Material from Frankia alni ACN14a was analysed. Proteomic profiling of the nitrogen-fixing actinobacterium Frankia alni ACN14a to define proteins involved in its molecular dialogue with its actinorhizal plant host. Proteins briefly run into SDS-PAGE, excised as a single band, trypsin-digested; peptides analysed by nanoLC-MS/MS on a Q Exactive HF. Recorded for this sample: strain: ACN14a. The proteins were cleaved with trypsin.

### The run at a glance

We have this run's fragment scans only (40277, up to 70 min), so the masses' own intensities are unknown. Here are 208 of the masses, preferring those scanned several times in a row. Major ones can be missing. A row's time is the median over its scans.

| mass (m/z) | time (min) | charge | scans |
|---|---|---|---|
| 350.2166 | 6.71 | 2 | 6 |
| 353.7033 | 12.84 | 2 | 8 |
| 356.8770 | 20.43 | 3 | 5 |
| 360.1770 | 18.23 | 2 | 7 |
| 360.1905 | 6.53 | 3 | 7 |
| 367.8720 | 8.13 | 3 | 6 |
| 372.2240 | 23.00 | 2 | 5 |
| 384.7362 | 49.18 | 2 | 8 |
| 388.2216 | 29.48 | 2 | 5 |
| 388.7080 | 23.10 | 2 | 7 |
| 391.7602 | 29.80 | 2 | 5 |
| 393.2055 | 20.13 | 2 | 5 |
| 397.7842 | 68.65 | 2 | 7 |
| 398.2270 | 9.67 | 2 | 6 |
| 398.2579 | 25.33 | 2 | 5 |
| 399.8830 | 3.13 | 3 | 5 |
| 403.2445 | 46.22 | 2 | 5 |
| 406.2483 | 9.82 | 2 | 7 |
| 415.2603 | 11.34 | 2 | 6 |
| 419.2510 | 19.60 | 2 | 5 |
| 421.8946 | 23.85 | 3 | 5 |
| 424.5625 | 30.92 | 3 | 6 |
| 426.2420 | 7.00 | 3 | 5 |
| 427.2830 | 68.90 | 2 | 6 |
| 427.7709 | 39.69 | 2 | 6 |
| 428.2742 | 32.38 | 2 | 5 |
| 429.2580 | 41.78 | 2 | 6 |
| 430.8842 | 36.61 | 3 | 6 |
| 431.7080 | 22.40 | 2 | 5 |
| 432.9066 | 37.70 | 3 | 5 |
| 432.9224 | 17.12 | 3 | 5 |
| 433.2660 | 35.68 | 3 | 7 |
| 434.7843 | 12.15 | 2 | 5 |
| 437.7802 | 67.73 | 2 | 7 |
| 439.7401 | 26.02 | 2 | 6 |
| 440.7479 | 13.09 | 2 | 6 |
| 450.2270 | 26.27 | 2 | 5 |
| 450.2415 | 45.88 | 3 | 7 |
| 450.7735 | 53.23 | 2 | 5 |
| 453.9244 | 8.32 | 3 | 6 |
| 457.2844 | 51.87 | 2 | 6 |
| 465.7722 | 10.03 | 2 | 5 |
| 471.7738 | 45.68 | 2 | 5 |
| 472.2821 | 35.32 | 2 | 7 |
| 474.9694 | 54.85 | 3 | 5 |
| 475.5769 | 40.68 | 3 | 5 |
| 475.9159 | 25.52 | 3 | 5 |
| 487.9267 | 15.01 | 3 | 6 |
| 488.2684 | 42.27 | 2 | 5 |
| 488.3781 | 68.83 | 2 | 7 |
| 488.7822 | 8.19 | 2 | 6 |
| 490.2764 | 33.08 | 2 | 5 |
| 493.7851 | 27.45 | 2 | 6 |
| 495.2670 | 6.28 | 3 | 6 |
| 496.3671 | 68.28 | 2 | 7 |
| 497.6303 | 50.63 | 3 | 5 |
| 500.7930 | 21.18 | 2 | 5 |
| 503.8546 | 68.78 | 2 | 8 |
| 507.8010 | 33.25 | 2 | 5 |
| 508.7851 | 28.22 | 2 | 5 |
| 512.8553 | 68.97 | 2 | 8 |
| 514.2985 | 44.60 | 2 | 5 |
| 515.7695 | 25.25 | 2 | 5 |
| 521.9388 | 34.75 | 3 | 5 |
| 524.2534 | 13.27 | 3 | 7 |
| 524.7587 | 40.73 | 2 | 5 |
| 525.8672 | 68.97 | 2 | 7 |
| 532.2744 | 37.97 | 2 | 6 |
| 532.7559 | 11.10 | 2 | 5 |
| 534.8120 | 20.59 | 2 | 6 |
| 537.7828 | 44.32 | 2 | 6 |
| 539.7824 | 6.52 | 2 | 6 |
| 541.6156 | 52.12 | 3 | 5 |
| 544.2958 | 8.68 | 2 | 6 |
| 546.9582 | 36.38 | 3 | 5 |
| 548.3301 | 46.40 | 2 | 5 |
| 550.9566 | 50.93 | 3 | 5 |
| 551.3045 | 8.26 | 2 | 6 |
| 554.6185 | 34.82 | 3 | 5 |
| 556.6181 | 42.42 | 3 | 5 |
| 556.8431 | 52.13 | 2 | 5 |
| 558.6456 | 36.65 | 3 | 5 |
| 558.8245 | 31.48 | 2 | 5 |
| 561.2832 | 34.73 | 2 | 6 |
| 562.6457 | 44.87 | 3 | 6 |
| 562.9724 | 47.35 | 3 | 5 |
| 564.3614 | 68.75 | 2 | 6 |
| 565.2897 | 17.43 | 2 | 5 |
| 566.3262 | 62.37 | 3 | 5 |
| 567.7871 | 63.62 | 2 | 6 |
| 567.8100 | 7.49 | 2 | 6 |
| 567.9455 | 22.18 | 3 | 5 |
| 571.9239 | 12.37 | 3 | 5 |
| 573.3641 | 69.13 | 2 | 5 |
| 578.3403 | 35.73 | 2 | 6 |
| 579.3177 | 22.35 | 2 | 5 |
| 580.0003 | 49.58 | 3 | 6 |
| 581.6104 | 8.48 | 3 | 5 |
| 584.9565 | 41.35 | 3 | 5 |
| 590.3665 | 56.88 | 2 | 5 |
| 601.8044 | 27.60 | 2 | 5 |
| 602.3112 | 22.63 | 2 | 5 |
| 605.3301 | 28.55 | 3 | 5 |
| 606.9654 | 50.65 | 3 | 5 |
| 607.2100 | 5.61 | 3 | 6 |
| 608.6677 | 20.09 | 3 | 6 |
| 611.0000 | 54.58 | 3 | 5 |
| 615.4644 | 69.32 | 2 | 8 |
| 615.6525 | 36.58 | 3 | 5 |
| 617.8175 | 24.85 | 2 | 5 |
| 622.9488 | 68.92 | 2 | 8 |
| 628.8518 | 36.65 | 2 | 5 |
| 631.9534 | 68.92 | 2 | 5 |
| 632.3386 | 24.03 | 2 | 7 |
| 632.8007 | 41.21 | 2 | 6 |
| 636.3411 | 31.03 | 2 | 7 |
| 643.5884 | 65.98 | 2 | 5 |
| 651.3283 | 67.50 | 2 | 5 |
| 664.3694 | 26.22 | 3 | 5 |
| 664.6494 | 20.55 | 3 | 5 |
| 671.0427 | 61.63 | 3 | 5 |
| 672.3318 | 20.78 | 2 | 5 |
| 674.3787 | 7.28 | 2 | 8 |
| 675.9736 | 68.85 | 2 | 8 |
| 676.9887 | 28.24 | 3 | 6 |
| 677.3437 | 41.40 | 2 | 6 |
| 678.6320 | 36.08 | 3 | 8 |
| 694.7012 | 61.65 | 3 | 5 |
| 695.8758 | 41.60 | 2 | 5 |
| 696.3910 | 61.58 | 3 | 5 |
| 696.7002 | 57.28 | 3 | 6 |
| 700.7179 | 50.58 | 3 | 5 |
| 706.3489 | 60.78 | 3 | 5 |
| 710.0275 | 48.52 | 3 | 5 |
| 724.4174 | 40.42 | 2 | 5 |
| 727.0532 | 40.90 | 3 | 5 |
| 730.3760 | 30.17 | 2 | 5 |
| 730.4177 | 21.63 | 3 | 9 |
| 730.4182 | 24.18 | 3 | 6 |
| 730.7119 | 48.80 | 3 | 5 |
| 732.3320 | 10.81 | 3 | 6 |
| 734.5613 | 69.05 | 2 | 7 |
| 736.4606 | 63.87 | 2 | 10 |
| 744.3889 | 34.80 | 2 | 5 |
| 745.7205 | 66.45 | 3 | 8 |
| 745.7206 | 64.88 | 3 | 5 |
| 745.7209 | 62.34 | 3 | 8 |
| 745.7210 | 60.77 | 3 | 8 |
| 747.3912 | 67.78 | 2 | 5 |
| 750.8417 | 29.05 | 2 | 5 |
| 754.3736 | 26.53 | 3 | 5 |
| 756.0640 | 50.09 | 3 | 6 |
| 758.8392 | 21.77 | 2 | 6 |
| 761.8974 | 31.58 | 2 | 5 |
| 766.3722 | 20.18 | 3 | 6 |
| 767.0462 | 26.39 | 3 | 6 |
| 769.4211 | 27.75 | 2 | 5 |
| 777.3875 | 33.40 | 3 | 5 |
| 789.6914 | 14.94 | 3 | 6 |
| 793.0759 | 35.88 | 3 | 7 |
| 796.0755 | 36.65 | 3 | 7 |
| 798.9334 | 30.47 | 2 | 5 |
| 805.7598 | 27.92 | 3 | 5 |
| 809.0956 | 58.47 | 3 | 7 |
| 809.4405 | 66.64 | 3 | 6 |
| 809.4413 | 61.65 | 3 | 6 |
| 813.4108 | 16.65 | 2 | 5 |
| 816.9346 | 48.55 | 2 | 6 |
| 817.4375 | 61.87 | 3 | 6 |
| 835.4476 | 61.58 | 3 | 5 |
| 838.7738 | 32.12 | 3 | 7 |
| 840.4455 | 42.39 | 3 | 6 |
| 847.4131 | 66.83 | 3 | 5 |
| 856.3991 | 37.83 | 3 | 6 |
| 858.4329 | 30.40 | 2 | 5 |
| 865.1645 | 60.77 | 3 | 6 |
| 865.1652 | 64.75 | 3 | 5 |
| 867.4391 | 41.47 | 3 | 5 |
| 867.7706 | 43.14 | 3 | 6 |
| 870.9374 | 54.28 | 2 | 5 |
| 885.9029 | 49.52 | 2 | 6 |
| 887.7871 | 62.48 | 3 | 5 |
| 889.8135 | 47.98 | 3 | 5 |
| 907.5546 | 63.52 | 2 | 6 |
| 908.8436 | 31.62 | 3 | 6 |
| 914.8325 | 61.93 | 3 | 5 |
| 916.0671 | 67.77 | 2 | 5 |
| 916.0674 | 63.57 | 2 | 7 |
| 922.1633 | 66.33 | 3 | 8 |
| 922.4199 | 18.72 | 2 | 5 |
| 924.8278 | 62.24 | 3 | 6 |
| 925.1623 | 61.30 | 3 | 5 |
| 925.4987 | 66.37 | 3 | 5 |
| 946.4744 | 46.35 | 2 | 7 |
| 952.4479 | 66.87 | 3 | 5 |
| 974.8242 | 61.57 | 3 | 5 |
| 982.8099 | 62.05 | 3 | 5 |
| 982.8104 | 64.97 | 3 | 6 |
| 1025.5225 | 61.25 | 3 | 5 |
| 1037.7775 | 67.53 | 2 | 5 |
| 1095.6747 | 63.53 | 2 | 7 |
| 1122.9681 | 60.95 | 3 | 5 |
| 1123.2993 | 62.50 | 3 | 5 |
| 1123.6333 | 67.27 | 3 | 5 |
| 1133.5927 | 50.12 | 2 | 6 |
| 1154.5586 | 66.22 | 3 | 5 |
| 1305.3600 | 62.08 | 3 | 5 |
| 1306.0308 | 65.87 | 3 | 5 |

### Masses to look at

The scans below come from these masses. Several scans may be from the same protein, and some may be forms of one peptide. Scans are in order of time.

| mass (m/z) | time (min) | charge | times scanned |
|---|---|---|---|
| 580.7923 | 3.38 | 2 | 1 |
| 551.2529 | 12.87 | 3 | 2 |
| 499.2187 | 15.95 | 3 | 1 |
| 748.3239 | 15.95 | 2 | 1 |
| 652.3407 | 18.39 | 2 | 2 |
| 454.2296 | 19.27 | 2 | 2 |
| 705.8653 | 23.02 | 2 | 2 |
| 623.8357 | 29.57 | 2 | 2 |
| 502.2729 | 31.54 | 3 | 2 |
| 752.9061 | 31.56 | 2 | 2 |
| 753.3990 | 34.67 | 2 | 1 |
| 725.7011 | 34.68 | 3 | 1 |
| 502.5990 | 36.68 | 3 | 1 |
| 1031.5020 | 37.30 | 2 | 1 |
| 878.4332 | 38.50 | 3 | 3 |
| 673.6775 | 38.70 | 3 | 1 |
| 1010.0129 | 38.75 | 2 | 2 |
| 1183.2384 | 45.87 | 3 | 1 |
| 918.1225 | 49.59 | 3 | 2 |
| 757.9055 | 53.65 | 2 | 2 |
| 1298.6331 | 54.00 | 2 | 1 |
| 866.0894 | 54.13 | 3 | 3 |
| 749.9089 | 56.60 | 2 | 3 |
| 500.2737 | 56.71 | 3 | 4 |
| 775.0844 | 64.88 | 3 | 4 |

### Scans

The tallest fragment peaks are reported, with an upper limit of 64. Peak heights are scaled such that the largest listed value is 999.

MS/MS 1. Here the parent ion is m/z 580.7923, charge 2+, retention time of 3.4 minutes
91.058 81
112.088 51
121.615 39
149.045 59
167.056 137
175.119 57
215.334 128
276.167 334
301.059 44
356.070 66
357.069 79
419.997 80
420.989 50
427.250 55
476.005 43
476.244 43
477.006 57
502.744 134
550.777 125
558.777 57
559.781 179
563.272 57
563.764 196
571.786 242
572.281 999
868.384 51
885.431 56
Putative IDs:
- NRREEAETR, 95%
Fragment matches:
imm. R-17 112.09
y1 175.12
y2 276.17
b3 427.25
y4 476.24
prec-18(2+) 571.79
prec-17(2+) 572.28
b7-17 868.38
b7 885.43

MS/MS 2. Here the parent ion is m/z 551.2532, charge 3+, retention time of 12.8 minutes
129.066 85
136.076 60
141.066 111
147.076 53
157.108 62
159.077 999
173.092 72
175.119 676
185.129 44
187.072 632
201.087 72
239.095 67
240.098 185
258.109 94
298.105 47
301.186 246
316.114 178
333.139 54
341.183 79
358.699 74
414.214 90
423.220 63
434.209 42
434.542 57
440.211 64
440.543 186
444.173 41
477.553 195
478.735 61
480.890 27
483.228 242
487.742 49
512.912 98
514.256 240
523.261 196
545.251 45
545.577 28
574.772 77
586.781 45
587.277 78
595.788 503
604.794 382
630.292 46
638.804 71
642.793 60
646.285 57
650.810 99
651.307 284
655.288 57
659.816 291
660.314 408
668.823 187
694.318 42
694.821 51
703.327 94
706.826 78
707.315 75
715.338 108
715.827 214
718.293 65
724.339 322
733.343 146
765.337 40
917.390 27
Putative IDs:
- DAEQYAEEDRNRR, 99%
Fragment matches:
imm. Y 136.08
y1-18 157.11
a2 159.08
int(AE-28) 173.09
y1 175.12
b2 187.07
int(AE) 201.09
int(EQ-18) 240.10
int(EQ) 258.11
b3-18 298.11
y4(2+) 301.19
b3 316.11
y5(2+) 358.70
y6-18(2+) 414.21
y6(2+) 423.22
b4 444.17
y7-18(2+) 478.74
y7(2+) 487.74
y12(3+) 512.91
y8-18(2+) 514.26
y8(2+) 523.26
prec-18(3+) 545.25
prec-17(3+) 545.58
y9-18(2+) 595.79
y9(2+) 604.79
y10-18(2+) 659.82
y10-17(2+) 660.31
y10(2+) 668.82
y11-18(2+) 724.34
y11(2+) 733.34

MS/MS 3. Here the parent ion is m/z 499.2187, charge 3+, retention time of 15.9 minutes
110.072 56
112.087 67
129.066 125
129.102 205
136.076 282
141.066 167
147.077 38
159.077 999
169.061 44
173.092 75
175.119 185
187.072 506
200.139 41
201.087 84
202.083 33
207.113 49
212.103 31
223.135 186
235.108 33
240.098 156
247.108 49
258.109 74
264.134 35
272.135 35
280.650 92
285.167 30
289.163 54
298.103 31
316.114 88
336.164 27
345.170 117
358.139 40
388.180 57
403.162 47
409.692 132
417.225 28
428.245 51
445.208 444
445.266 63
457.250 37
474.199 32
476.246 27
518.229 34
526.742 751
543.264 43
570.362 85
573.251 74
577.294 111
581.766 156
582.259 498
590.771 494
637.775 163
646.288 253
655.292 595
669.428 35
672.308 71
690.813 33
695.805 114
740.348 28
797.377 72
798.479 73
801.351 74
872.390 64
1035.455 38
Against scan 2, this peptide measures about 156.10 Da lighter. The peaks in common include scan 2's b2, b3 and y1. Moved by the same mass, divided by the ion's charge: scan 2's y4(2+) to 223.14 (y3(2+) here), y5(2+) to 280.65 (y4(2+) here), y6(2+) to 345.17 (y5(2+) here), y7(2+) to 409.69 (y6(2+) here), y8(2+) to 445.21 (y7(2+) here).
Putative IDs:
- DAEQYAEEDRNR, 99%
Fragment matches:
imm. R-17 112.09
imm. Y 136.08
a2 159.08
b2-18 169.06
int(AE-28) 173.09
y1 175.12
b2 187.07
int(AE) 201.09
int(YA-28) 207.11
y3(2+) 223.14
int(YA) 235.11
int(EQ-18) 240.10
int(EQ) 258.11
y2-17 272.14
y4(2+) 280.65
y2 289.16
b3-18 298.10
b3 316.11
y5-18(2+) 336.16
y5(2+) 345.17
y6(2+) 409.69
y7(2+) 445.21
y3 445.27
y8-17(2+) 518.23
y8(2+) 526.74
y4-17 543.26
y9-18(2+) 581.77
y9-17(2+) 582.26
y9(2+) 590.77
y10-18(2+) 646.29
y10(2+) 655.29
y5-17 672.31
y11(2+) 690.81
y6-17 801.35
y7-17 872.39
y8-17 1035.46

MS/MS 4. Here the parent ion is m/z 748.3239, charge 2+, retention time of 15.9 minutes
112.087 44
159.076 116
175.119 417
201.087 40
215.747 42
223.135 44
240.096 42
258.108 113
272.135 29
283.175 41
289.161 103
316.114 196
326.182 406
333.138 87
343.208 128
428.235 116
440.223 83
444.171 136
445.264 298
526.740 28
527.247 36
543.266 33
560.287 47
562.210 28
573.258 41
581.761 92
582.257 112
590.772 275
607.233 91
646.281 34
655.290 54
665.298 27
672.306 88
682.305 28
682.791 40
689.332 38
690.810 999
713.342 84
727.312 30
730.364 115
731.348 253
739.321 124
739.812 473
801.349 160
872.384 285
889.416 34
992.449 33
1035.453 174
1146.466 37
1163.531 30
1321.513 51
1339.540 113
The same neutral mass as scan 3, at another charge and at about the same time. The peaks in common include scan 3's b3, y1, y2, y3, y8(2+), y9(2+), y10(2+) and y11(2+).
Putative IDs:
- DAEQYAEEDRNR, 99%
Fragment matches:
imm. R-17 112.09
a2 159.08
y1 175.12
int(AE) 201.09
int(EQ-18) 240.10
int(EQ) 258.11
y2-17 272.14
y2 289.16
b3 316.11
y3-17 428.24
b4 444.17
y3 445.26
y8(2+) 526.74
y4-17 543.27
y4 560.29
y9-18(2+) 581.76
y9-17(2+) 582.26
y9(2+) 590.77
b5 607.23
y10-18(2+) 646.28
y10(2+) 655.29
y5-17 672.31
y11-17(2+) 682.31
y5 689.33
y11(2+) 690.81
prec-18(2+) 739.32
prec-17(2+) 739.81
y6-17 801.35
y7-17 872.38
y7 889.42
y8-17 1035.45
b11 1321.51

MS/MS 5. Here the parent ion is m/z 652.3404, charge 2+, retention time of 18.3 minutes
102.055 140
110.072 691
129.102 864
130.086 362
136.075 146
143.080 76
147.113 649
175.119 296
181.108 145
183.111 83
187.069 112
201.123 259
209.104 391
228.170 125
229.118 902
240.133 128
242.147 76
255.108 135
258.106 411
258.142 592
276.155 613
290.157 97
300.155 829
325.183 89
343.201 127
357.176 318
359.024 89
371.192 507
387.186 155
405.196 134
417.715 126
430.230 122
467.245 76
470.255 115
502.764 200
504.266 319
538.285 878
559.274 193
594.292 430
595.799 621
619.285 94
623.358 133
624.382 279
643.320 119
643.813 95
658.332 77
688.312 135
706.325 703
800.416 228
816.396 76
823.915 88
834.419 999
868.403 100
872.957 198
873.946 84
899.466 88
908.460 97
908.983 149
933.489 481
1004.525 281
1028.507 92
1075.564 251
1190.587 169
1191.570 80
Putative IDs:
- IDAAVKSDVEEK, 99%
Fragment matches:
imm. E 102.06
y1-18 129.10
y1-17 130.09
int(AA) 143.08
y1 147.11
int(DA) 187.07
a2 201.12
int(VK) 228.17
b2 229.12
int(AAV) 242.15
int(DAA) 258.11
y2-18 258.14
y2 276.16
b3 300.16
b7(2+) 343.20
int(DAAV) 357.18
b4 371.19
y3-18 387.19
y3 405.20
y7(2+) 417.72
int(VKSD) 430.23
y8(2+) 467.25
b5 470.26
y9(2+) 502.76
y4 504.27
y10(2+) 538.29
y11(2+) 595.80
y6-18 688.31
y6 706.33
b8 800.42
y7 834.42
y8 933.49
y9 1004.53
y10 1075.56
y11 1190.59

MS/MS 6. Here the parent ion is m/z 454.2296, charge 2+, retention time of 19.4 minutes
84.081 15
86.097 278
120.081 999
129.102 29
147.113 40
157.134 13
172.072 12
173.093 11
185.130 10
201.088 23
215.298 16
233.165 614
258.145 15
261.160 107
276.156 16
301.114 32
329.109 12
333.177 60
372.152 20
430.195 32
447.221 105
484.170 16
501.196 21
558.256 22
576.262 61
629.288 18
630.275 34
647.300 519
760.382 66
Putative IDs:
- FLAENGEK, 99%
Fragment matches:
imm. K-17 84.08
imm. L/I 86.10
imm. F 120.08
y1-18 129.10
y1 147.11
int(LA-28) 157.13
int(NG) 172.07
int(AE-28) 173.09
int(LA) 185.13
int(AE) 201.09
a2 233.17
y2-18 258.15
b2 261.16
y2 276.16
int(ENG) 301.11
y3 333.18
int(AENG) 372.15
y4-17 430.20
y4 447.22
b5-17 558.26
y5 576.26
y6-18 629.29
y6-17 630.28
y6 647.30
y7 760.38

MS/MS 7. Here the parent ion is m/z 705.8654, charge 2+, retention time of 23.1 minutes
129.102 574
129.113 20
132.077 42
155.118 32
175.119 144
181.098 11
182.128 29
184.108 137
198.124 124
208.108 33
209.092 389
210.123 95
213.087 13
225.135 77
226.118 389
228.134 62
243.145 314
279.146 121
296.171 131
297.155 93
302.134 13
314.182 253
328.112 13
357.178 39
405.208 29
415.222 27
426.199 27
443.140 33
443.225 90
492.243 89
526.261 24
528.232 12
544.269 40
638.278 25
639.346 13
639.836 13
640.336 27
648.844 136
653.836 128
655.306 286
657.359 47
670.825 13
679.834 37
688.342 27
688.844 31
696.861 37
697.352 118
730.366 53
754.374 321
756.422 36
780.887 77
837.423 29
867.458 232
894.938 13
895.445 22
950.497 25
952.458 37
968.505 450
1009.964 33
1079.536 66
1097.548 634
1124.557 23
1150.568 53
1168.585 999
Putative IDs:
- NKAETLVYSTER, 99%
Fragment matches:
imm. R 129.11
y1 175.12
b2-18 225.14
b2-17 226.12
b2 243.15
b3-18 296.17
b3-17 297.16
int(AET) 302.13
b3 314.18
y3 405.21
int(AETL) 415.22
b4-17 426.20
b4 443.23
y4 492.24
b5-18 526.26
b5 544.27
y5-17 638.28
b6-18 639.35
y11-18(2+) 639.84
b6-17 640.34
y11(2+) 648.84
y5 655.31
b6 657.36
prec-18(2+) 696.86
prec-17(2+) 697.35
y6 754.37
b7 756.42
y7 867.46
y8-18 950.50
y8 968.51
y9-18 1079.54
y9 1097.55
y10-18 1150.57
y10 1168.59

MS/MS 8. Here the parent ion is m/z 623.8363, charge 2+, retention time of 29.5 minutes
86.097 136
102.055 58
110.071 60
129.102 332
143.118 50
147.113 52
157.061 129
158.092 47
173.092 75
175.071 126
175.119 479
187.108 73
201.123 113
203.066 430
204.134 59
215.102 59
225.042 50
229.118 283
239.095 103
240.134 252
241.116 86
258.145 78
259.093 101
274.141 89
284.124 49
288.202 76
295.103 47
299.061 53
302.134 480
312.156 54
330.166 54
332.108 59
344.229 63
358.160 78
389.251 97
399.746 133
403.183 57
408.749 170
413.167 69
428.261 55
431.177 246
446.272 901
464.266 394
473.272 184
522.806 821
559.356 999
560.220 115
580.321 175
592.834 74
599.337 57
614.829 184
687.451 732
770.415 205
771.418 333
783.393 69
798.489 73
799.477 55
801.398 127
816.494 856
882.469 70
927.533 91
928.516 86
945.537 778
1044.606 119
Putative IDs:
- SDVEEKLGTLR, 99%
Fragment matches:
imm. L/I 86.10
imm. E 102.06
y1-17 158.09
a2 175.07
y1 175.12
int(DV-28) 187.11
int(VE-28) 201.12
b2 203.07
int(DV) 215.10
int(VE) 229.12
int(EK-18) 240.13
int(EK) 258.15
int(EE) 259.09
a3 274.14
b3-18 284.12
y2 288.20
b3 302.13
y6(2+) 344.23
int(VEE) 358.16
y3 389.25
y7-18(2+) 399.75
a4 403.18
y7(2+) 408.75
b4-18 413.17
y4-18 428.26
b4 431.18
y4 446.27
y8-18(2+) 464.27
y8(2+) 473.27
y9(2+) 522.81
y5 559.36
b5 560.22
y10(2+) 580.32
prec-18(2+) 614.83
y6 687.45
b7-18 783.39
y7-18 798.49
b7 801.40
y7 816.49
y8-18 927.53
y8-17 928.52
y8 945.54
y9 1044.61

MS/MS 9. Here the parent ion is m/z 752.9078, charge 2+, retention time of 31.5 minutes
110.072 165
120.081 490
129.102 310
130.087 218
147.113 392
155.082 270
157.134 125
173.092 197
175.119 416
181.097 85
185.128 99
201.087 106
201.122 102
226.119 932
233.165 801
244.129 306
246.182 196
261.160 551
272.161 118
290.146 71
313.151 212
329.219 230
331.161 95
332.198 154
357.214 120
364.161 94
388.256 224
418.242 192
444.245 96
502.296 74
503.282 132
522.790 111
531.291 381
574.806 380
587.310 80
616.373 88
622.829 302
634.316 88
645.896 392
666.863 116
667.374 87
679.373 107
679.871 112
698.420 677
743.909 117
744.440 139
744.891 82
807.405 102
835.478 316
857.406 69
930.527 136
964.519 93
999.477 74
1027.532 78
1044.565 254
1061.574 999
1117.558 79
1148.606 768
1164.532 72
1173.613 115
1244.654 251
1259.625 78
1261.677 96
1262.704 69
Compared with scan 6, this peptide measures about 597.36 Da heavier. Recurring here: that scan's b2 and y1. Moved by the same mass: that scan's y3 to 930.53 (y9 here), y4 to 1044.57 (y10 here), y5 to 1173.61 (y11 here), y6 to 1244.65 (y12 here).
Putative IDs:
- FLAENGEKIDAAVK, 99%
Fragment matches:
imm. F 120.08
y1-18 129.10
y1-17 130.09
y1 147.11
a2 233.17
y2 246.18
b2 261.16
b3 332.20
y4 388.26
y5 503.28
y10(2+) 522.79
y11(2+) 587.31
y6 616.37
y12(2+) 622.83
y13(2+) 679.37
y13(2+) iso1 679.87
y9 930.53
y10 1044.57
b10 1117.56
y11 1173.61
y12 1244.65
b12 1259.63
Looks chimeric with: ATAISPEHPVLVDR [z=2] - b2 173.09, y1 175.12, b3 244.13, y2 290.15, b4 357.21, b5 444.25, y4 502.30, y6 698.42, b8 807.41, y7 835.48, y8 964.52, y9 1061.57, y10 1148.61

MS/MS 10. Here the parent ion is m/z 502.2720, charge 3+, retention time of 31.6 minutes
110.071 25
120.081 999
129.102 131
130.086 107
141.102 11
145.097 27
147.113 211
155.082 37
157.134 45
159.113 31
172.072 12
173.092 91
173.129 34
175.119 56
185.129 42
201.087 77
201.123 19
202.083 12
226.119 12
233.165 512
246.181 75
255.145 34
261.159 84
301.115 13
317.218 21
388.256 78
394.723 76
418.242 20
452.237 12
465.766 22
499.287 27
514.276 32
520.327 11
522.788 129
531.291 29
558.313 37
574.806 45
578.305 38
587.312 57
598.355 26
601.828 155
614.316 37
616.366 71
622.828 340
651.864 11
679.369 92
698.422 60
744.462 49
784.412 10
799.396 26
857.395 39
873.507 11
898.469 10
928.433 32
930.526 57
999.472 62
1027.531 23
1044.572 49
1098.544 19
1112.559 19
The same neutral mass as scan 9, in a different charge state and at about the same time. Shared peaks include scan 9's y4, y6, y9, y10, y10(2+), y11(2+), y12(2+) and y13(2+).
Putative IDs:
- FLAENGEKIDAAVK, 99%
Fragment matches:
imm. F 120.08
y1-18 129.10
y1-17 130.09
y1 147.11
int(LA-28) 157.13
y3(2+) 159.11
int(NG) 172.07
int(AE-28) 173.09
int(LA) 185.13
int(AE) 201.09
a2 233.17
y2 246.18
b2 261.16
int(ENG) 301.12
y3 317.22
y4 388.26
y9(2+) 465.77
y10-17(2+) 514.28
y10(2+) 522.79
y11-18(2+) 578.31
y11(2+) 587.31
y6-18 598.36
y12-17(2+) 614.32
y6 616.37
y12(2+) 622.83
y13(2+) 679.37
y7 744.46
y8 873.51
y9 930.53
y10 1044.57

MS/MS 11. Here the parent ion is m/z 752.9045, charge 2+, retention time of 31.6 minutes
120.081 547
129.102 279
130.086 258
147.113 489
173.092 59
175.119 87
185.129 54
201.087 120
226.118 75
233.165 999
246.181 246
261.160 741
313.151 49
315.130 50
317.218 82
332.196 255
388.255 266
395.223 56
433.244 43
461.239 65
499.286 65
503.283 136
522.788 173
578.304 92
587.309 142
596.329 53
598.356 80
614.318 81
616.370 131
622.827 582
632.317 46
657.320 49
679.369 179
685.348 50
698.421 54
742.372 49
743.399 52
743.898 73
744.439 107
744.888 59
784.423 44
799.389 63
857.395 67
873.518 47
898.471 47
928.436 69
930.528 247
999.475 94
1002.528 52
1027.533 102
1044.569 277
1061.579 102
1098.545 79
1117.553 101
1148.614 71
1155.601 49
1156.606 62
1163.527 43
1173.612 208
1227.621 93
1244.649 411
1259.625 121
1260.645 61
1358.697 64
Same neutral mass as scan 10, at another charge and at about the same time. The peaks in common include that scan's y4, y6, y9, y10, y10(2+), y11(2+), y12(2+) and y13(2+).
Putative IDs:
- FLAENGEKIDAAVK, 99%
Fragment matches:
imm. F 120.08
y1-18 129.10
y1-17 130.09
y1 147.11
int(AE-28) 173.09
int(LA) 185.13
int(AE) 201.09
a2 233.17
y2 246.18
b2 261.16
int(AEN) 315.13
y3 317.22
b3 332.20
y4 388.26
a4 433.24
b4 461.24
y5 503.28
y10(2+) 522.79
y11-18(2+) 578.30
y11(2+) 587.31
y6-18 598.36
y12-17(2+) 614.32
y6 616.37
y12(2+) 622.83
y13(2+) 679.37
prec-18(2+) 743.90
y9 930.53
b9 1002.53
y10-17 1027.53
y10 1044.57
b10 1117.55
y11-18 1155.60
y11-18 iso1 1156.61
y11 1173.61
y12-17 1227.62
y12 1244.65
b12 1259.63
b13 1358.70

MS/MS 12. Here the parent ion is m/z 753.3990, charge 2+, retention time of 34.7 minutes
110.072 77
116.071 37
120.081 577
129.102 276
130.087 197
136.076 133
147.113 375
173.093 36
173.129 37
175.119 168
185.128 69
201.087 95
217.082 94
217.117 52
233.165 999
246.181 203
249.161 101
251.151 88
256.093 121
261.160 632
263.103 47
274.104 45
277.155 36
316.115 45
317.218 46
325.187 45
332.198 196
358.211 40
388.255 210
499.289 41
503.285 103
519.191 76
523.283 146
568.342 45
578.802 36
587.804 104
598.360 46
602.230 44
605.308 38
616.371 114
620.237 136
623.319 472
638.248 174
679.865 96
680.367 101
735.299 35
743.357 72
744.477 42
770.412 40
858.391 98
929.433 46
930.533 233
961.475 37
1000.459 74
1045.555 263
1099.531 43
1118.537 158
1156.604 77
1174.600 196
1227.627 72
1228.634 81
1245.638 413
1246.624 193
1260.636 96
Compared with scan 9, this peptide measures about 0.98 Da heavier. The peaks in common include that scan's b2, b3, y1, y2, y4, y5, y6 and y9. Moved by the same mass, divided by the ion's charge: that scan's b10 to 1118.54, y10 to 1045.56, y10(2+) to 523.28, y11 to 1174.60, y11(2+) to 587.80.
Putative IDs:
- FLAEN[Deamidated]GEKIDAAVK, 99%
Fragment matches:
imm. F 120.08
y1-18 129.10
y1-17 130.09
y1 147.11
int(AE-28) 173.09
int(LA) 185.13
int(AE) 201.09
a2 233.17
y2 246.18
b2 261.16
int(AEN[Deamidated]) 316.12
y3 317.22
b3 332.20
y4 388.26
y5 503.29
y10(2+) 523.28
y11-18(2+) 578.80
y11(2+) 587.80
y6-18 598.36
y6 616.37
y12(2+) 623.32
y13(2+) 679.87
y13(2+) iso1 680.37
y9 930.53
y10 1045.56
b10 1118.54
y11-18 1156.60
y11 1174.60
y12-18 1227.63
y12-18 iso1 1228.63
y12 1245.64
b12 1260.64

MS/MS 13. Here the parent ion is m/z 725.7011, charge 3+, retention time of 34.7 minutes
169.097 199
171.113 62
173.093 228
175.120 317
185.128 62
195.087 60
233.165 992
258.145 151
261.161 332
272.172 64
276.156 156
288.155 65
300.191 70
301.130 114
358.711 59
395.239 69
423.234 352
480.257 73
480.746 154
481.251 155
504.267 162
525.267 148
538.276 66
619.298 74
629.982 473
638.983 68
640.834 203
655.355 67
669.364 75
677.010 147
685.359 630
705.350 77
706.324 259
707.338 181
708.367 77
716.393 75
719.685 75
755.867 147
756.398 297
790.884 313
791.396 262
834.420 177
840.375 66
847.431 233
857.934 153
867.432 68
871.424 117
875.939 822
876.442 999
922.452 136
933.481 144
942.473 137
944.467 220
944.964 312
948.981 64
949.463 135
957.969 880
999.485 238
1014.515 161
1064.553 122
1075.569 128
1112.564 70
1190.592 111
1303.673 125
Against scan 9, this peptide measures about 670.28 Da heavier. Shared peaks include that scan's b2. Shifted by that mass, divided by the ion's charge: that scan's y10(2+) to 857.93 (y16(2+) here), y11(2+) to 922.45 (y17(2+) here), y12(2+) to 957.97 (y18(2+) here), y13(2+) to 1014.52 (y19(2+) here).
Putative IDs:
- FLAEN[Ammonia-loss]GEKIDAAVKSDVEEK, 70%
Fragment matches:
a2 233.17
y2-18 258.15
b2 261.16
y2 276.16
y4 504.27
y5 619.30
y18(3+) 638.98
y6 706.32
y13(2+) 716.39
prec-18(3+) 719.69
y7 834.42
y16(2+) 857.93
y17(2+) 922.45
y8 933.48
y18-17(2+) 949.46
y18(2+) 957.97
y19(2+) 1014.52
y10 1075.57
y11 1190.59
y12 1303.67

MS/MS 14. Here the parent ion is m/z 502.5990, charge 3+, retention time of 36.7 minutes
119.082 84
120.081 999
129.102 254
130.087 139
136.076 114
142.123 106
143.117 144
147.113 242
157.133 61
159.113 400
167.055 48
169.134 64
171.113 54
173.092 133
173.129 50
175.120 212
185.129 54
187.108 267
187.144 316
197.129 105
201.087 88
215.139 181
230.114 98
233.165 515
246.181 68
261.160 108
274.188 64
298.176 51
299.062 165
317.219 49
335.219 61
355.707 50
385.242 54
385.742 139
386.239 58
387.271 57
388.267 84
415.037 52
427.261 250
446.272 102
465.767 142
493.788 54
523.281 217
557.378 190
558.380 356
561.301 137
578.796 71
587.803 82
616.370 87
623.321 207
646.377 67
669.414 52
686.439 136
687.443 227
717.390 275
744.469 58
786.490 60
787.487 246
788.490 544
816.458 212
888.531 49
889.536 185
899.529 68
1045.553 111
Same neutral mass as scan 12, at another charge, but 2 min later. Shared peaks include scan 12's y1, y2, y3, y6, y10, y10(2+), y11(2+) and y12(2+).
Putative IDs:
- FLAEN[Deamidated]GEKIDAAVK, 99%
Fragment matches:
imm. F 120.08
y1-18 129.10
y1-17 130.09
y1 147.11
y3(2+) 159.11
a2 233.17
y2 246.18
b2 261.16
y3 317.22
y9(2+) 465.77
y10(2+) 523.28
y11-18(2+) 578.80
y11(2+) 587.80
y6 616.37
y12(2+) 623.32
y7 744.47
y10 1045.55

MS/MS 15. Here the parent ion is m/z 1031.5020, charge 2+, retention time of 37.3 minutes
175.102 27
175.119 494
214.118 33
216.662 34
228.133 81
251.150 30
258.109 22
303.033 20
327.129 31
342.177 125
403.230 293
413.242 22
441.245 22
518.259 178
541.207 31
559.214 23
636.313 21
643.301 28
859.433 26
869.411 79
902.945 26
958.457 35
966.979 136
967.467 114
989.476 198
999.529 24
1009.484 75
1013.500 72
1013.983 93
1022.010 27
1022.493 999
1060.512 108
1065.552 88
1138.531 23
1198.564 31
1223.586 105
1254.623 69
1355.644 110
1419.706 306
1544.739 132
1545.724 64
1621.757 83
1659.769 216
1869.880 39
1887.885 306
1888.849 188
Putative IDs:
- EQSMTITGGSALPRDDIDR, 90%
Fragment matches:
y1 175.12
b2 258.11
b3-18 327.13
y3 403.23
y4 518.26
b5-18 559.21
y12(2+) 636.31
y16(2+) 859.43
y7-17 869.41
y17(2+) 902.95
y18-17(2+) 958.46
y18(2+) 966.98
y8 999.53
prec-18(2+) 1022.49
y12-17 1254.62
y13-17 1355.64
b15 1544.74
b16 1659.77
b18-18 1869.88
b18 1887.89

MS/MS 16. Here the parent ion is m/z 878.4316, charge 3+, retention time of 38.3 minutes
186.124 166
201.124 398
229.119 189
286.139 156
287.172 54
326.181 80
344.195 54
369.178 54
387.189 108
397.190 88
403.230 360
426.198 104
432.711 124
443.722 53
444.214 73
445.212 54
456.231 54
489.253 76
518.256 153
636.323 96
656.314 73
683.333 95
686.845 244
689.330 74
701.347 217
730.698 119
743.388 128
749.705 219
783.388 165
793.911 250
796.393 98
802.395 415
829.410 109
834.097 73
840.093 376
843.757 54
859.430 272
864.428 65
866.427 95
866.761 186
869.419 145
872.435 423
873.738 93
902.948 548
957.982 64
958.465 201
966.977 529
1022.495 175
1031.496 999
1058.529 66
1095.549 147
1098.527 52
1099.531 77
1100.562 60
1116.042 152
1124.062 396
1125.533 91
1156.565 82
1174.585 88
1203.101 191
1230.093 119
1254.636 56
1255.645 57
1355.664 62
Relative to scan 15, the neutral mass is about 571.28 Da heavier. The peaks in common include that scan's y3, y4, y12(2+), y16(2+), y17(2+) and y18(2+). Moved by the same mass: scan 15's b2 to 829.41 (b8 here).
Putative IDs:
- DLGTGKEQSMTITGGSALPRDDIDR, 99%
Fragment matches:
int(GK) 186.12
a2 201.12
b2 229.12
b3 286.14
int(TGK) 287.17
int(GTGK) 344.20
b4-18 369.18
b4 387.19
y3 403.23
b5-18 426.20
y7(2+) 443.72
b5 444.21
y4 518.26
y12(2+) 636.32
b7-18 683.33
y13(2+) 686.85
b7 701.35
y14(2+) 743.39
y22(3+) 783.39
y15(2+) 793.91
y23(3+) 802.40
b8 829.41
y24(3+) 840.09
y16(2+) 859.43
y7-17 869.42
prec-18(3+) 872.44
y17(2+) 902.95
y18-18(2+) 957.98
y18-17(2+) 958.47
y18(2+) 966.98
y19-18(2+) 1022.50
y19(2+) 1031.50
b21(2+) 1058.53
y20(2+) 1095.55
b22(2+) 1116.04
y21(2+) 1124.06
y22(2+) 1174.59
y23(2+) 1203.10
b24(2+) 1230.09
y13-17 1355.66

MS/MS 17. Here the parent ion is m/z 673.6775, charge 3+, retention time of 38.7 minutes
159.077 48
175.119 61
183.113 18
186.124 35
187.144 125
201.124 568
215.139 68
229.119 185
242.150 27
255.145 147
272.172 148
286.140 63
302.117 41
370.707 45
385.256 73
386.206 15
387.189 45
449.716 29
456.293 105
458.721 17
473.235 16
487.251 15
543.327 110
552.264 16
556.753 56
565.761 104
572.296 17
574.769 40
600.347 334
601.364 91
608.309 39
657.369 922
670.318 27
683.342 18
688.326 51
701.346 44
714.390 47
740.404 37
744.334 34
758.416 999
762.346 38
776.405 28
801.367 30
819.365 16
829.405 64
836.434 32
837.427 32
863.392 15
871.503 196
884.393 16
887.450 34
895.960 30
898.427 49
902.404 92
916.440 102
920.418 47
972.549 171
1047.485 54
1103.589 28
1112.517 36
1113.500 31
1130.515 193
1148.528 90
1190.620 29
Compared with scan 16, the neutral mass is about 614.26 Da lighter. Recurring here: that scan's b2, b3, b4, b7 and b8. Moved by the same mass, divided by the ion's charge: that scan's y23(2+) to 895.96 (y18(2+) here).
Putative IDs:
- DLGTGKEQSMTITGGSALPR, 99%
Fragment matches:
int(GT) 159.08
y1 175.12
int(GK) 186.12
int(TI-28) 187.14
a2 201.12
int(TI) 215.14
b2 229.12
y2-17 255.15
y2 272.17
b3 286.14
y8-18(2+) 370.71
y3 385.26
int(KEQ) 386.21
b4 387.19
b9-18(2+) 449.72
y4 456.29
b9(2+) 458.72
int(KEQS) 473.24
y5 543.33
b11-18(2+) 565.76
b11(2+) 574.77
y6 600.35
y7 657.37
b7-18 683.34
b7 701.35
y8-18 740.40
y8 758.42
b8 829.41
y9 871.50
y18-17(2+) 887.45
y18(2+) 895.96
b9-18 898.43
b9 916.44
y10 972.55
b10 1047.49
y11 1103.59
b11-18 1130.52
b11 1148.53
y12 1190.62

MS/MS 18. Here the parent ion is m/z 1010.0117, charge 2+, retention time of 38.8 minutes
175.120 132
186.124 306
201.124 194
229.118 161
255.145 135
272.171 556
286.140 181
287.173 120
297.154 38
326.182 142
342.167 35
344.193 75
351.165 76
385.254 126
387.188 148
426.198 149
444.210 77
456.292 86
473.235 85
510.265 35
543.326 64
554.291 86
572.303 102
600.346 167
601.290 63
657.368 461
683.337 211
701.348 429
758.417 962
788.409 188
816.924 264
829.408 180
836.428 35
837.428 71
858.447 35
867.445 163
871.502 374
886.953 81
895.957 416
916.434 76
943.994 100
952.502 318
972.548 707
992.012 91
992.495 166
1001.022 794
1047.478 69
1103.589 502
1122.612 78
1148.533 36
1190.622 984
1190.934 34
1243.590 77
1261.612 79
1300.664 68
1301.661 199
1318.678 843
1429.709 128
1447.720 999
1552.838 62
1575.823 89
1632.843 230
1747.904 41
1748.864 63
The same neutral mass as scan 17, in a different charge state and at about the same time. Shared peaks include scan 17's y6, y7, y8, y9, y10, y11, y12 and y18(2+).
Putative IDs:
- DLGTGKEQSMTITGGSALPR, 99%
Fragment matches:
y1 175.12
int(GK) 186.12
a2 201.12
b2 229.12
y2-17 255.15
y2 272.17
b3 286.14
int(TGK) 287.17
int(GTGK) 344.19
y3 385.25
b4 387.19
b5-18 426.20
b5 444.21
y4 456.29
int(KEQS) 473.24
y5 543.33
b6-18 554.29
b6 572.30
y6 600.35
y7 657.37
b7-18 683.34
b7 701.35
y8 758.42
y15(2+) 788.41
y16(2+) 816.92
b8 829.41
y17-18(2+) 858.45
y17(2+) 867.45
y9 871.50
y18-18(2+) 886.95
y18(2+) 895.96
b9 916.43
y19-17(2+) 943.99
y19(2+) 952.50
y10 972.55
b10 1047.48
y11 1103.59
b11 1148.53
y12 1190.62
b12-18 1243.59
b12 1261.61
y13-18 1300.66
y13-17 1301.66
y13 1318.68
y14-18 1429.71
y14 1447.72
y15 1575.82
y16 1632.84

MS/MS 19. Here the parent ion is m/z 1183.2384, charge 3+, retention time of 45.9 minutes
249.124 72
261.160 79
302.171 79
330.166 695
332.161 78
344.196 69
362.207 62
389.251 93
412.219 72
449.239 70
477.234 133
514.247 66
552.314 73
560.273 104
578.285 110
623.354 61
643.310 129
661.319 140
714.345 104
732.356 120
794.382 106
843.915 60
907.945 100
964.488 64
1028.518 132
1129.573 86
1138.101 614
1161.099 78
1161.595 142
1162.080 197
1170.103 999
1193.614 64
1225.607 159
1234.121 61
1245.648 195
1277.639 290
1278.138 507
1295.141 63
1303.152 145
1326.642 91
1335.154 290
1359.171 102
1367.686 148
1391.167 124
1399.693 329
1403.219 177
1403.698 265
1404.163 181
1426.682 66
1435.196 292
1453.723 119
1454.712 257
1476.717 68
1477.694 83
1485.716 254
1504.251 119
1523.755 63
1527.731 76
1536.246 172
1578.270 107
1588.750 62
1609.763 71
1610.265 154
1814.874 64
Putative IDs:
- SEIFTTAEDSQPSVQIQVFQGEREM[Oxidation]AAYNKK, 99%
Fragment matches:
int(FT) 249.12
int(IF) 261.16
a3 302.17
b3 330.17
int(IFT-18) 344.20
int(IFT) 362.21
y3 389.25
int(QPSV) 412.22
a4 449.24
b4 477.23
y4 552.31
b5-18 560.27
b5 578.29
y5 623.35
b6-18 661.32
b7-18 732.36
y13(2+) 794.38
y14(2+) 843.92
y15(2+) 907.95
y16(2+) 964.49
y17(2+) 1028.52
y20-64(2+) 1138.10
y20-18(2+) 1161.10
y20-17(2+) 1161.60
y20(2+) 1170.10
y21-17(2+) 1225.61
y21(2+) 1234.12
y22-64(2+) 1245.65
y22(2+) 1277.64
y22(2+) iso1 1278.14
y23-64(2+) 1303.15
y23-17(2+) 1326.64
y23(2+) 1335.15
y24-17(2+) 1391.17
y24(2+) 1399.69
y25-17(2+) 1426.68
y25(2+) 1435.20
y26-64(2+) 1453.72
y26-18(2+) 1476.72
y26(2+) 1485.72
y27-64(2+) 1504.25
y13-64 1523.76
y27-17(2+) 1527.73
y27(2+) 1536.25
y28(2+) 1609.76
y28(2+) iso1 1610.27
y15 1814.87

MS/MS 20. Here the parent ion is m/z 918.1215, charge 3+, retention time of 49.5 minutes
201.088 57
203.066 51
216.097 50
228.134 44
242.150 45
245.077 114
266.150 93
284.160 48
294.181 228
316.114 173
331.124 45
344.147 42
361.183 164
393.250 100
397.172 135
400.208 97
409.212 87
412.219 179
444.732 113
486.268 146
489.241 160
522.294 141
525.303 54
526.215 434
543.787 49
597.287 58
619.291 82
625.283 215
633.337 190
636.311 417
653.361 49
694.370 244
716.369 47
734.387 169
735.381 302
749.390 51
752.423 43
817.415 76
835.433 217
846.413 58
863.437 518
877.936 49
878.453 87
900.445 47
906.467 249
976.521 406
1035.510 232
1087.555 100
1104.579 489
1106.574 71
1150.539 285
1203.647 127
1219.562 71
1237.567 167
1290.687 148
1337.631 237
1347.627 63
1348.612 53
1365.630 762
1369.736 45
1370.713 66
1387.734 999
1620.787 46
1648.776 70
Putative IDs:
- RSEIFTTAEDSQPSVQIQVFQGER, 99%
Fragment matches:
int(AE) 201.09
int(DS) 203.07
int(SQ) 216.10
int(VQ) 228.13
int(QI) 242.15
int(ED) 245.08
int(PSV-18) 266.15
int(PSV) 284.16
int(AED) 316.11
int(DSQ) 331.12
y3 361.18
b7-18(2+) 409.21
int(QPSV) 412.22
b8-18(2+) 444.73
b4 486.27
y4 489.24
int(PSVQI) 525.30
y9-18(2+) 543.79
b11(2+) 619.29
b5 633.34
y5 636.31
int(PSVQIQ) 653.36
y12(2+) 694.37
b6-18 716.37
b6 734.39
y6 735.38
y13-18(2+) 749.39
b7-18 817.42
b7 835.43
y7-17 846.41
y7 863.44
b8 906.47
y8 976.52
b9 1035.51
y9-17 1087.56
y9 1104.58
b10 1150.54
y10 1203.65
b11-18 1219.56
b11 1237.57
y11 1290.69
a12 1337.63
b12-18 1347.63
b12-17 1348.61
b12 1365.63
y12-17 1370.71
y12 1387.73
a15 1620.79
b15 1648.78

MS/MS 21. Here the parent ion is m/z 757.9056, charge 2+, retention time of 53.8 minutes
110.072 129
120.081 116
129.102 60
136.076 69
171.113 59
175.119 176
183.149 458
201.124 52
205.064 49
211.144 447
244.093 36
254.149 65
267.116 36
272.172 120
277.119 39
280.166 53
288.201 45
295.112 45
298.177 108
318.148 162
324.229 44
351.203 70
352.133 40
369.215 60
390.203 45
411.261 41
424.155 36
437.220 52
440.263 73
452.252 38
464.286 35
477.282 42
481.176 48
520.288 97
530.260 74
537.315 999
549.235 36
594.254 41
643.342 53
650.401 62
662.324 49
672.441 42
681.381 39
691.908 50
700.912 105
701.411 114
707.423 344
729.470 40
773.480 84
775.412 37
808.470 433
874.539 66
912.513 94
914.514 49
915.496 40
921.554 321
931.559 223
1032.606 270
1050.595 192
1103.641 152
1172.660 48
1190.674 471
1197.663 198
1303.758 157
Putative IDs:
- LGM[Oxidation]FELTGLPPAPR, 99%
Fragment matches:
imm. F 120.08
b2 171.11
y1 175.12
int(GM[Oxidation]) 205.06
b3-64 254.15
int(M[Oxidation]F-28) 267.12
y2 272.17
int(FE) 277.12
int(M[Oxidation]F) 295.11
b3 318.15
int(GM[Oxidation]F) 352.13
int(TGLP) 369.22
int(FEL) 390.20
int(M[Oxidation]FE) 424.16
y4 440.26
int(GM[Oxidation]FE) 481.18
y5-17 520.29
b5-64 530.26
y5 537.32
b5 594.25
b6-64 643.34
y6 650.40
y7 707.42
y8 808.47
y9 921.55
y10 1050.60
y11 1197.66
Looks chimeric with: IPISATGTTSILALR [z=2] - b2 211.14, y2 288.20, b3 324.23, b4 411.26, y6 672.44, y8 874.54, y9 931.56, y10 1032.61, y11 1103.64, y12 1190.67, y13 1303.76

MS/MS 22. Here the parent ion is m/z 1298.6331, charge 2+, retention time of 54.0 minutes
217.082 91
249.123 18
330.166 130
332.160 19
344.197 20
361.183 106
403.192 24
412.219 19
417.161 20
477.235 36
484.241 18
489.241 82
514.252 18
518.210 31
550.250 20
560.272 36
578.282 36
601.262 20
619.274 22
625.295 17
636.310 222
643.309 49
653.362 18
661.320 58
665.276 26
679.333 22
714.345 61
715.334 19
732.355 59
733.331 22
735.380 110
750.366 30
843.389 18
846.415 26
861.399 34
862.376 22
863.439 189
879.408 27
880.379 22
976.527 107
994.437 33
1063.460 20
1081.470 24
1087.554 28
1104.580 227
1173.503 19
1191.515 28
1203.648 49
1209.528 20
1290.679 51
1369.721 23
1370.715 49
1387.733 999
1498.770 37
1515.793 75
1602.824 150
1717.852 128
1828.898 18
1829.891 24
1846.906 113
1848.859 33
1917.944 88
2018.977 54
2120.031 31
Compared with scan 20, this peptide measures about 156.09 Da lighter. The peaks in common include scan 20's y5, y6, y7, y8, y9, y10, y11 and y12. Shifted by that mass: that scan's b5 to 477.24 (b4 here), b6 to 578.28 (b5 here), b7 to 679.33 (b6 here), b8 to 750.37 (b7 here), b9 to 879.41 (b8 here).
Putative IDs:
- SEIFTTAEDSQPSVQIQVFQGER, 99%
Fragment matches:
b2 217.08
int(FT) 249.12
b3 330.17
y3 361.18
int(QPSV) 412.22
int(TAED) 417.16
b4 477.24
y4 489.24
b5-18 560.27
b5 578.28
y5 636.31
int(PSVQIQ) 653.36
b6-18 661.32
b6 679.33
b7-18 732.36
y6 735.38
b7 750.37
y7-17 846.42
b8-18 861.40
y7 863.44
b8 879.41
y8 976.53
b9 994.44
b10-18 1063.46
b10 1081.47
y9-17 1087.55
y9 1104.58
b11-18 1191.52
y10 1203.65
b11 1209.53
y11 1290.68
y12-18 1369.72
y12-17 1370.72
y12 1387.73
y13-17 1498.77
y13 1515.79
y14 1602.82
y15 1717.85
y16-18 1828.90
y16-18 iso1 1829.89
y16 1846.91
y17 1917.94
y18 2018.98
y19 2120.03

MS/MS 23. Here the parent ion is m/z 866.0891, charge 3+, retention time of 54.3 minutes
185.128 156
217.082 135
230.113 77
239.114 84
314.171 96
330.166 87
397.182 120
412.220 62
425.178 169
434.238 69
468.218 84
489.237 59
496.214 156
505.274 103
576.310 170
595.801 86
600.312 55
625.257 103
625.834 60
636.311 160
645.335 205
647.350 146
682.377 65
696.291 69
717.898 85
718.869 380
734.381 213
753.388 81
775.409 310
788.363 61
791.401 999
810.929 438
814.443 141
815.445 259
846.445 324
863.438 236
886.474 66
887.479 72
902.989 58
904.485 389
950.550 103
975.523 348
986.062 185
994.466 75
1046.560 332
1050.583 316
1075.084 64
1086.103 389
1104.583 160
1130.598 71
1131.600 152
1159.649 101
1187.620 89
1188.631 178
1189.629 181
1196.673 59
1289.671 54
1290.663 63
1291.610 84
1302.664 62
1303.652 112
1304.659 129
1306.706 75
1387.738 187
The same neutral mass as scan 22, in a different charge state and at about the same time. The peaks in common include scan 22's b2, b3, y5, y7, y9 and y12.
Putative IDs:
- SEIFTTAEDSQPSVQIQVFQGER, 90%
Fragment matches:
b2 217.08
b3 330.17
y5 636.31
y7 863.44
y9 1104.58
y12 1387.74

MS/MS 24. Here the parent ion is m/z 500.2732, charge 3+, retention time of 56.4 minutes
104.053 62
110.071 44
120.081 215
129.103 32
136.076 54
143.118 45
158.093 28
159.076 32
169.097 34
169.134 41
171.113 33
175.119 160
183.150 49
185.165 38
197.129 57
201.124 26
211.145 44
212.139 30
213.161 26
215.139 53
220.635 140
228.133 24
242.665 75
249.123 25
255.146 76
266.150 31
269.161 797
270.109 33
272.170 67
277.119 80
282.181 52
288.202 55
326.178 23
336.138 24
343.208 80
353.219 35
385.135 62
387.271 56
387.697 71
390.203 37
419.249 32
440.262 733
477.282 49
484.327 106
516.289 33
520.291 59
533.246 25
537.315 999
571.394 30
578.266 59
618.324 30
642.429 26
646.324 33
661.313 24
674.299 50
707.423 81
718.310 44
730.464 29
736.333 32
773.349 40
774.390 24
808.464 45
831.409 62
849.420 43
Relative to scan 21, this peptide measures about 16.00 Da lighter. Recurring here: that scan's b2, y1, y2, y4, y5, y7 and y8. Shifted by that mass: scan 21's b5 to 578.27.
Putative IDs:
- LGMFELTGLPPAPR, 99%
Fragment matches:
imm. M 104.05
imm. F 120.08
a2 143.12
y1-17 158.09
int(TG) 159.08
int(PA) 169.10
b2 171.11
y1 175.12
int(LP-28) 183.15
int(LT-18) 197.13
int(LP) 211.15
int(LT) 215.14
y4(2+) 220.64
int(FE-28) 249.12
y2-17 255.15
int(PPA) 266.15
y5(2+) 269.16
y2 272.17
int(FE) 277.12
int(GMF) 336.14
y3 343.21
int(FEL) 390.20
y4 440.26
y5-17 520.29
y5 537.32
b5 578.27
y7 707.42
b7-18 774.39
y8 808.46
b8-18 831.41
b8 849.42

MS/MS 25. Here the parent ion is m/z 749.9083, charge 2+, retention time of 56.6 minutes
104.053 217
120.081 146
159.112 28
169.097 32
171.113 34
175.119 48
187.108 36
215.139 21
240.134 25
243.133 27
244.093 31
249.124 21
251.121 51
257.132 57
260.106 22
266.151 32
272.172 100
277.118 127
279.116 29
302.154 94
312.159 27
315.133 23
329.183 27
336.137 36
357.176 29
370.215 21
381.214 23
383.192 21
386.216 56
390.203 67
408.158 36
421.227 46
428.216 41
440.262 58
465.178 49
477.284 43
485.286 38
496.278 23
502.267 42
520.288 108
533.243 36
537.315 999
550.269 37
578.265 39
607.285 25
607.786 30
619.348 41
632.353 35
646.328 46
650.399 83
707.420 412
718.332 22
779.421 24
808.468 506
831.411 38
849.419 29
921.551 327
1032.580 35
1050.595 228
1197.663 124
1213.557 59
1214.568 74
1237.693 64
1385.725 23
Same neutral mass as scan 24, in a different charge state and at about the same time. The peaks in common include that scan's b5, b8, y1, y2, y4, y5, y7 and y8.
Putative IDs:
- LGMFELTGLPPAPR, 99%
Fragment matches:
imm. M 104.05
imm. F 120.08
int(PA) 169.10
b2 171.11
y1 175.12
int(LT) 215.14
int(EL) 243.13
int(FE-28) 249.12
int(MF-28) 251.12
int(PPA) 266.15
y2 272.17
int(FE) 277.12
int(MF) 279.12
b3 302.15
int(GMF) 336.14
int(FEL) 390.20
int(MFE) 408.16
y4 440.26
int(GMFE) 465.18
y5-17 520.29
y5 537.32
a5 550.27
b5 578.27
y6 650.40
y7 707.42
y8 808.47
b8-18 831.41
b8 849.42
y9 921.55
y10-18 1032.58
y10 1050.60
y11 1197.66
y13 1385.73

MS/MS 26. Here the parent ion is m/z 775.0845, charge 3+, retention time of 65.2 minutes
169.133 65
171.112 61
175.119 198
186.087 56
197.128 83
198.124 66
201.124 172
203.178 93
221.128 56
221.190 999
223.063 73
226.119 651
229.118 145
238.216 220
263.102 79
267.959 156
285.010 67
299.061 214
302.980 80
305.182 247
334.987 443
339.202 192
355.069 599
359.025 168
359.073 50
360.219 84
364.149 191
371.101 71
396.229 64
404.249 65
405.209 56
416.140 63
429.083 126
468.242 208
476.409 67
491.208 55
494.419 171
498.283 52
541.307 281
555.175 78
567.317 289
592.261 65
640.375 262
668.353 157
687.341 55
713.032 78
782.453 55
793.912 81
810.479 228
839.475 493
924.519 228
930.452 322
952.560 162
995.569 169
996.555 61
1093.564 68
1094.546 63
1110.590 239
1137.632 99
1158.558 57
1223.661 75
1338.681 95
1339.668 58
Putative IDs:
- GLPQIEVTFDIDANGIVHVSAK, 99%
Fragment matches:
b2 171.11
y2-17 201.12
y3 305.18
int(LPQ) 339.20
int(TFD) 364.15
b4 396.23
y4 404.25
int(PQIE) 468.24
int(FDID) 491.21
y10(2+) 498.28
y5 541.31
y6 640.38
y15(2+) 793.91
y8 810.48
y9 924.52
y10 995.57
y11-17 1093.56
y11 1110.59
y12 1223.66
y13 1338.68

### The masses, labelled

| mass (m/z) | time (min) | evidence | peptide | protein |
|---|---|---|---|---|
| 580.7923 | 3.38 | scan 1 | NRREEAETR | dnaK |
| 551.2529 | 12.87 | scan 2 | DAEQYAEEDRNRR | dnaK |
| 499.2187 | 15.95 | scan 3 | DAEQYAEEDRNR | dnaK |
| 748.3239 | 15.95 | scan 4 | DAEQYAEEDRNR | dnaK |
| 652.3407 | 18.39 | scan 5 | IDAAVKSDVEEK | dnaK |
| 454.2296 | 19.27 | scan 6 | FLAENGEK | dnaK |
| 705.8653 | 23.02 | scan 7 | NKAETLVYSTER | dnaK |
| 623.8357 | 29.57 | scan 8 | SDVEEKLGTLR | dnaK |
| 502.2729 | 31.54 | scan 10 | FLAENGEKIDAAVK | dnaK |
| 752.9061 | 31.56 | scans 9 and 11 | FLAENGEKIDAAVK | dnaK |
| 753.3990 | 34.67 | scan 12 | FLAEN[Deamidated]GEKIDAAVK | dnaK |
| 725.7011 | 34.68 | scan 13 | FLAEN[Ammonia-loss]GEKIDAAVKSDVEEK (uncertain) | dnaK, if the peptide is right |
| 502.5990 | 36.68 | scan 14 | FLAEN[Deamidated]GEKIDAAVK | dnaK |
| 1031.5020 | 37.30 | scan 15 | EQSMTITGGSALPRDDIDR | dnaK |
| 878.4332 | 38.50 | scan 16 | DLGTGKEQSMTITGGSALPRDDIDR | dnaK |
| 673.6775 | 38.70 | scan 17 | DLGTGKEQSMTITGGSALPR | dnaK |
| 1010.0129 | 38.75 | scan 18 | DLGTGKEQSMTITGGSALPR | dnaK |
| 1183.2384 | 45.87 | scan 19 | SEIFTTAEDSQPSVQIQVFQGEREM[Oxidation]AAYNKK | dnaK |
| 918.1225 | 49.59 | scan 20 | RSEIFTTAEDSQPSVQIQVFQGER | dnaK |
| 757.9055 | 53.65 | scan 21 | LGM[Oxidation]FELTGLPPAPR | dnaK |
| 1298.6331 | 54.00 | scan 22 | SEIFTTAEDSQPSVQIQVFQGER | dnaK |
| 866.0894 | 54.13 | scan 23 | SEIFTTAEDSQPSVQIQVFQGER | dnaK |
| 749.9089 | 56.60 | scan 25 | LGMFELTGLPPAPR | dnaK |
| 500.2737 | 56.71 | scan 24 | LGMFELTGLPPAPR | dnaK |
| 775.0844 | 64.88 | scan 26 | GLPQIEVTFDIDANGIVHVSAK | dnaK |

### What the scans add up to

- Scans 1, 2, 3, 4, 5, 6, 7, 8, 9, 10, 11, 12, 14, 15, 16, 17, 18, 19, 20, 21, 22, 23, 24, 25 and 26: 16 peptides of Chaperone protein DnaK (dnaK, Q0RBC4). These scans cover residues 395-487 and 491-546 of its 609 residues. Scan 13 may belong here too.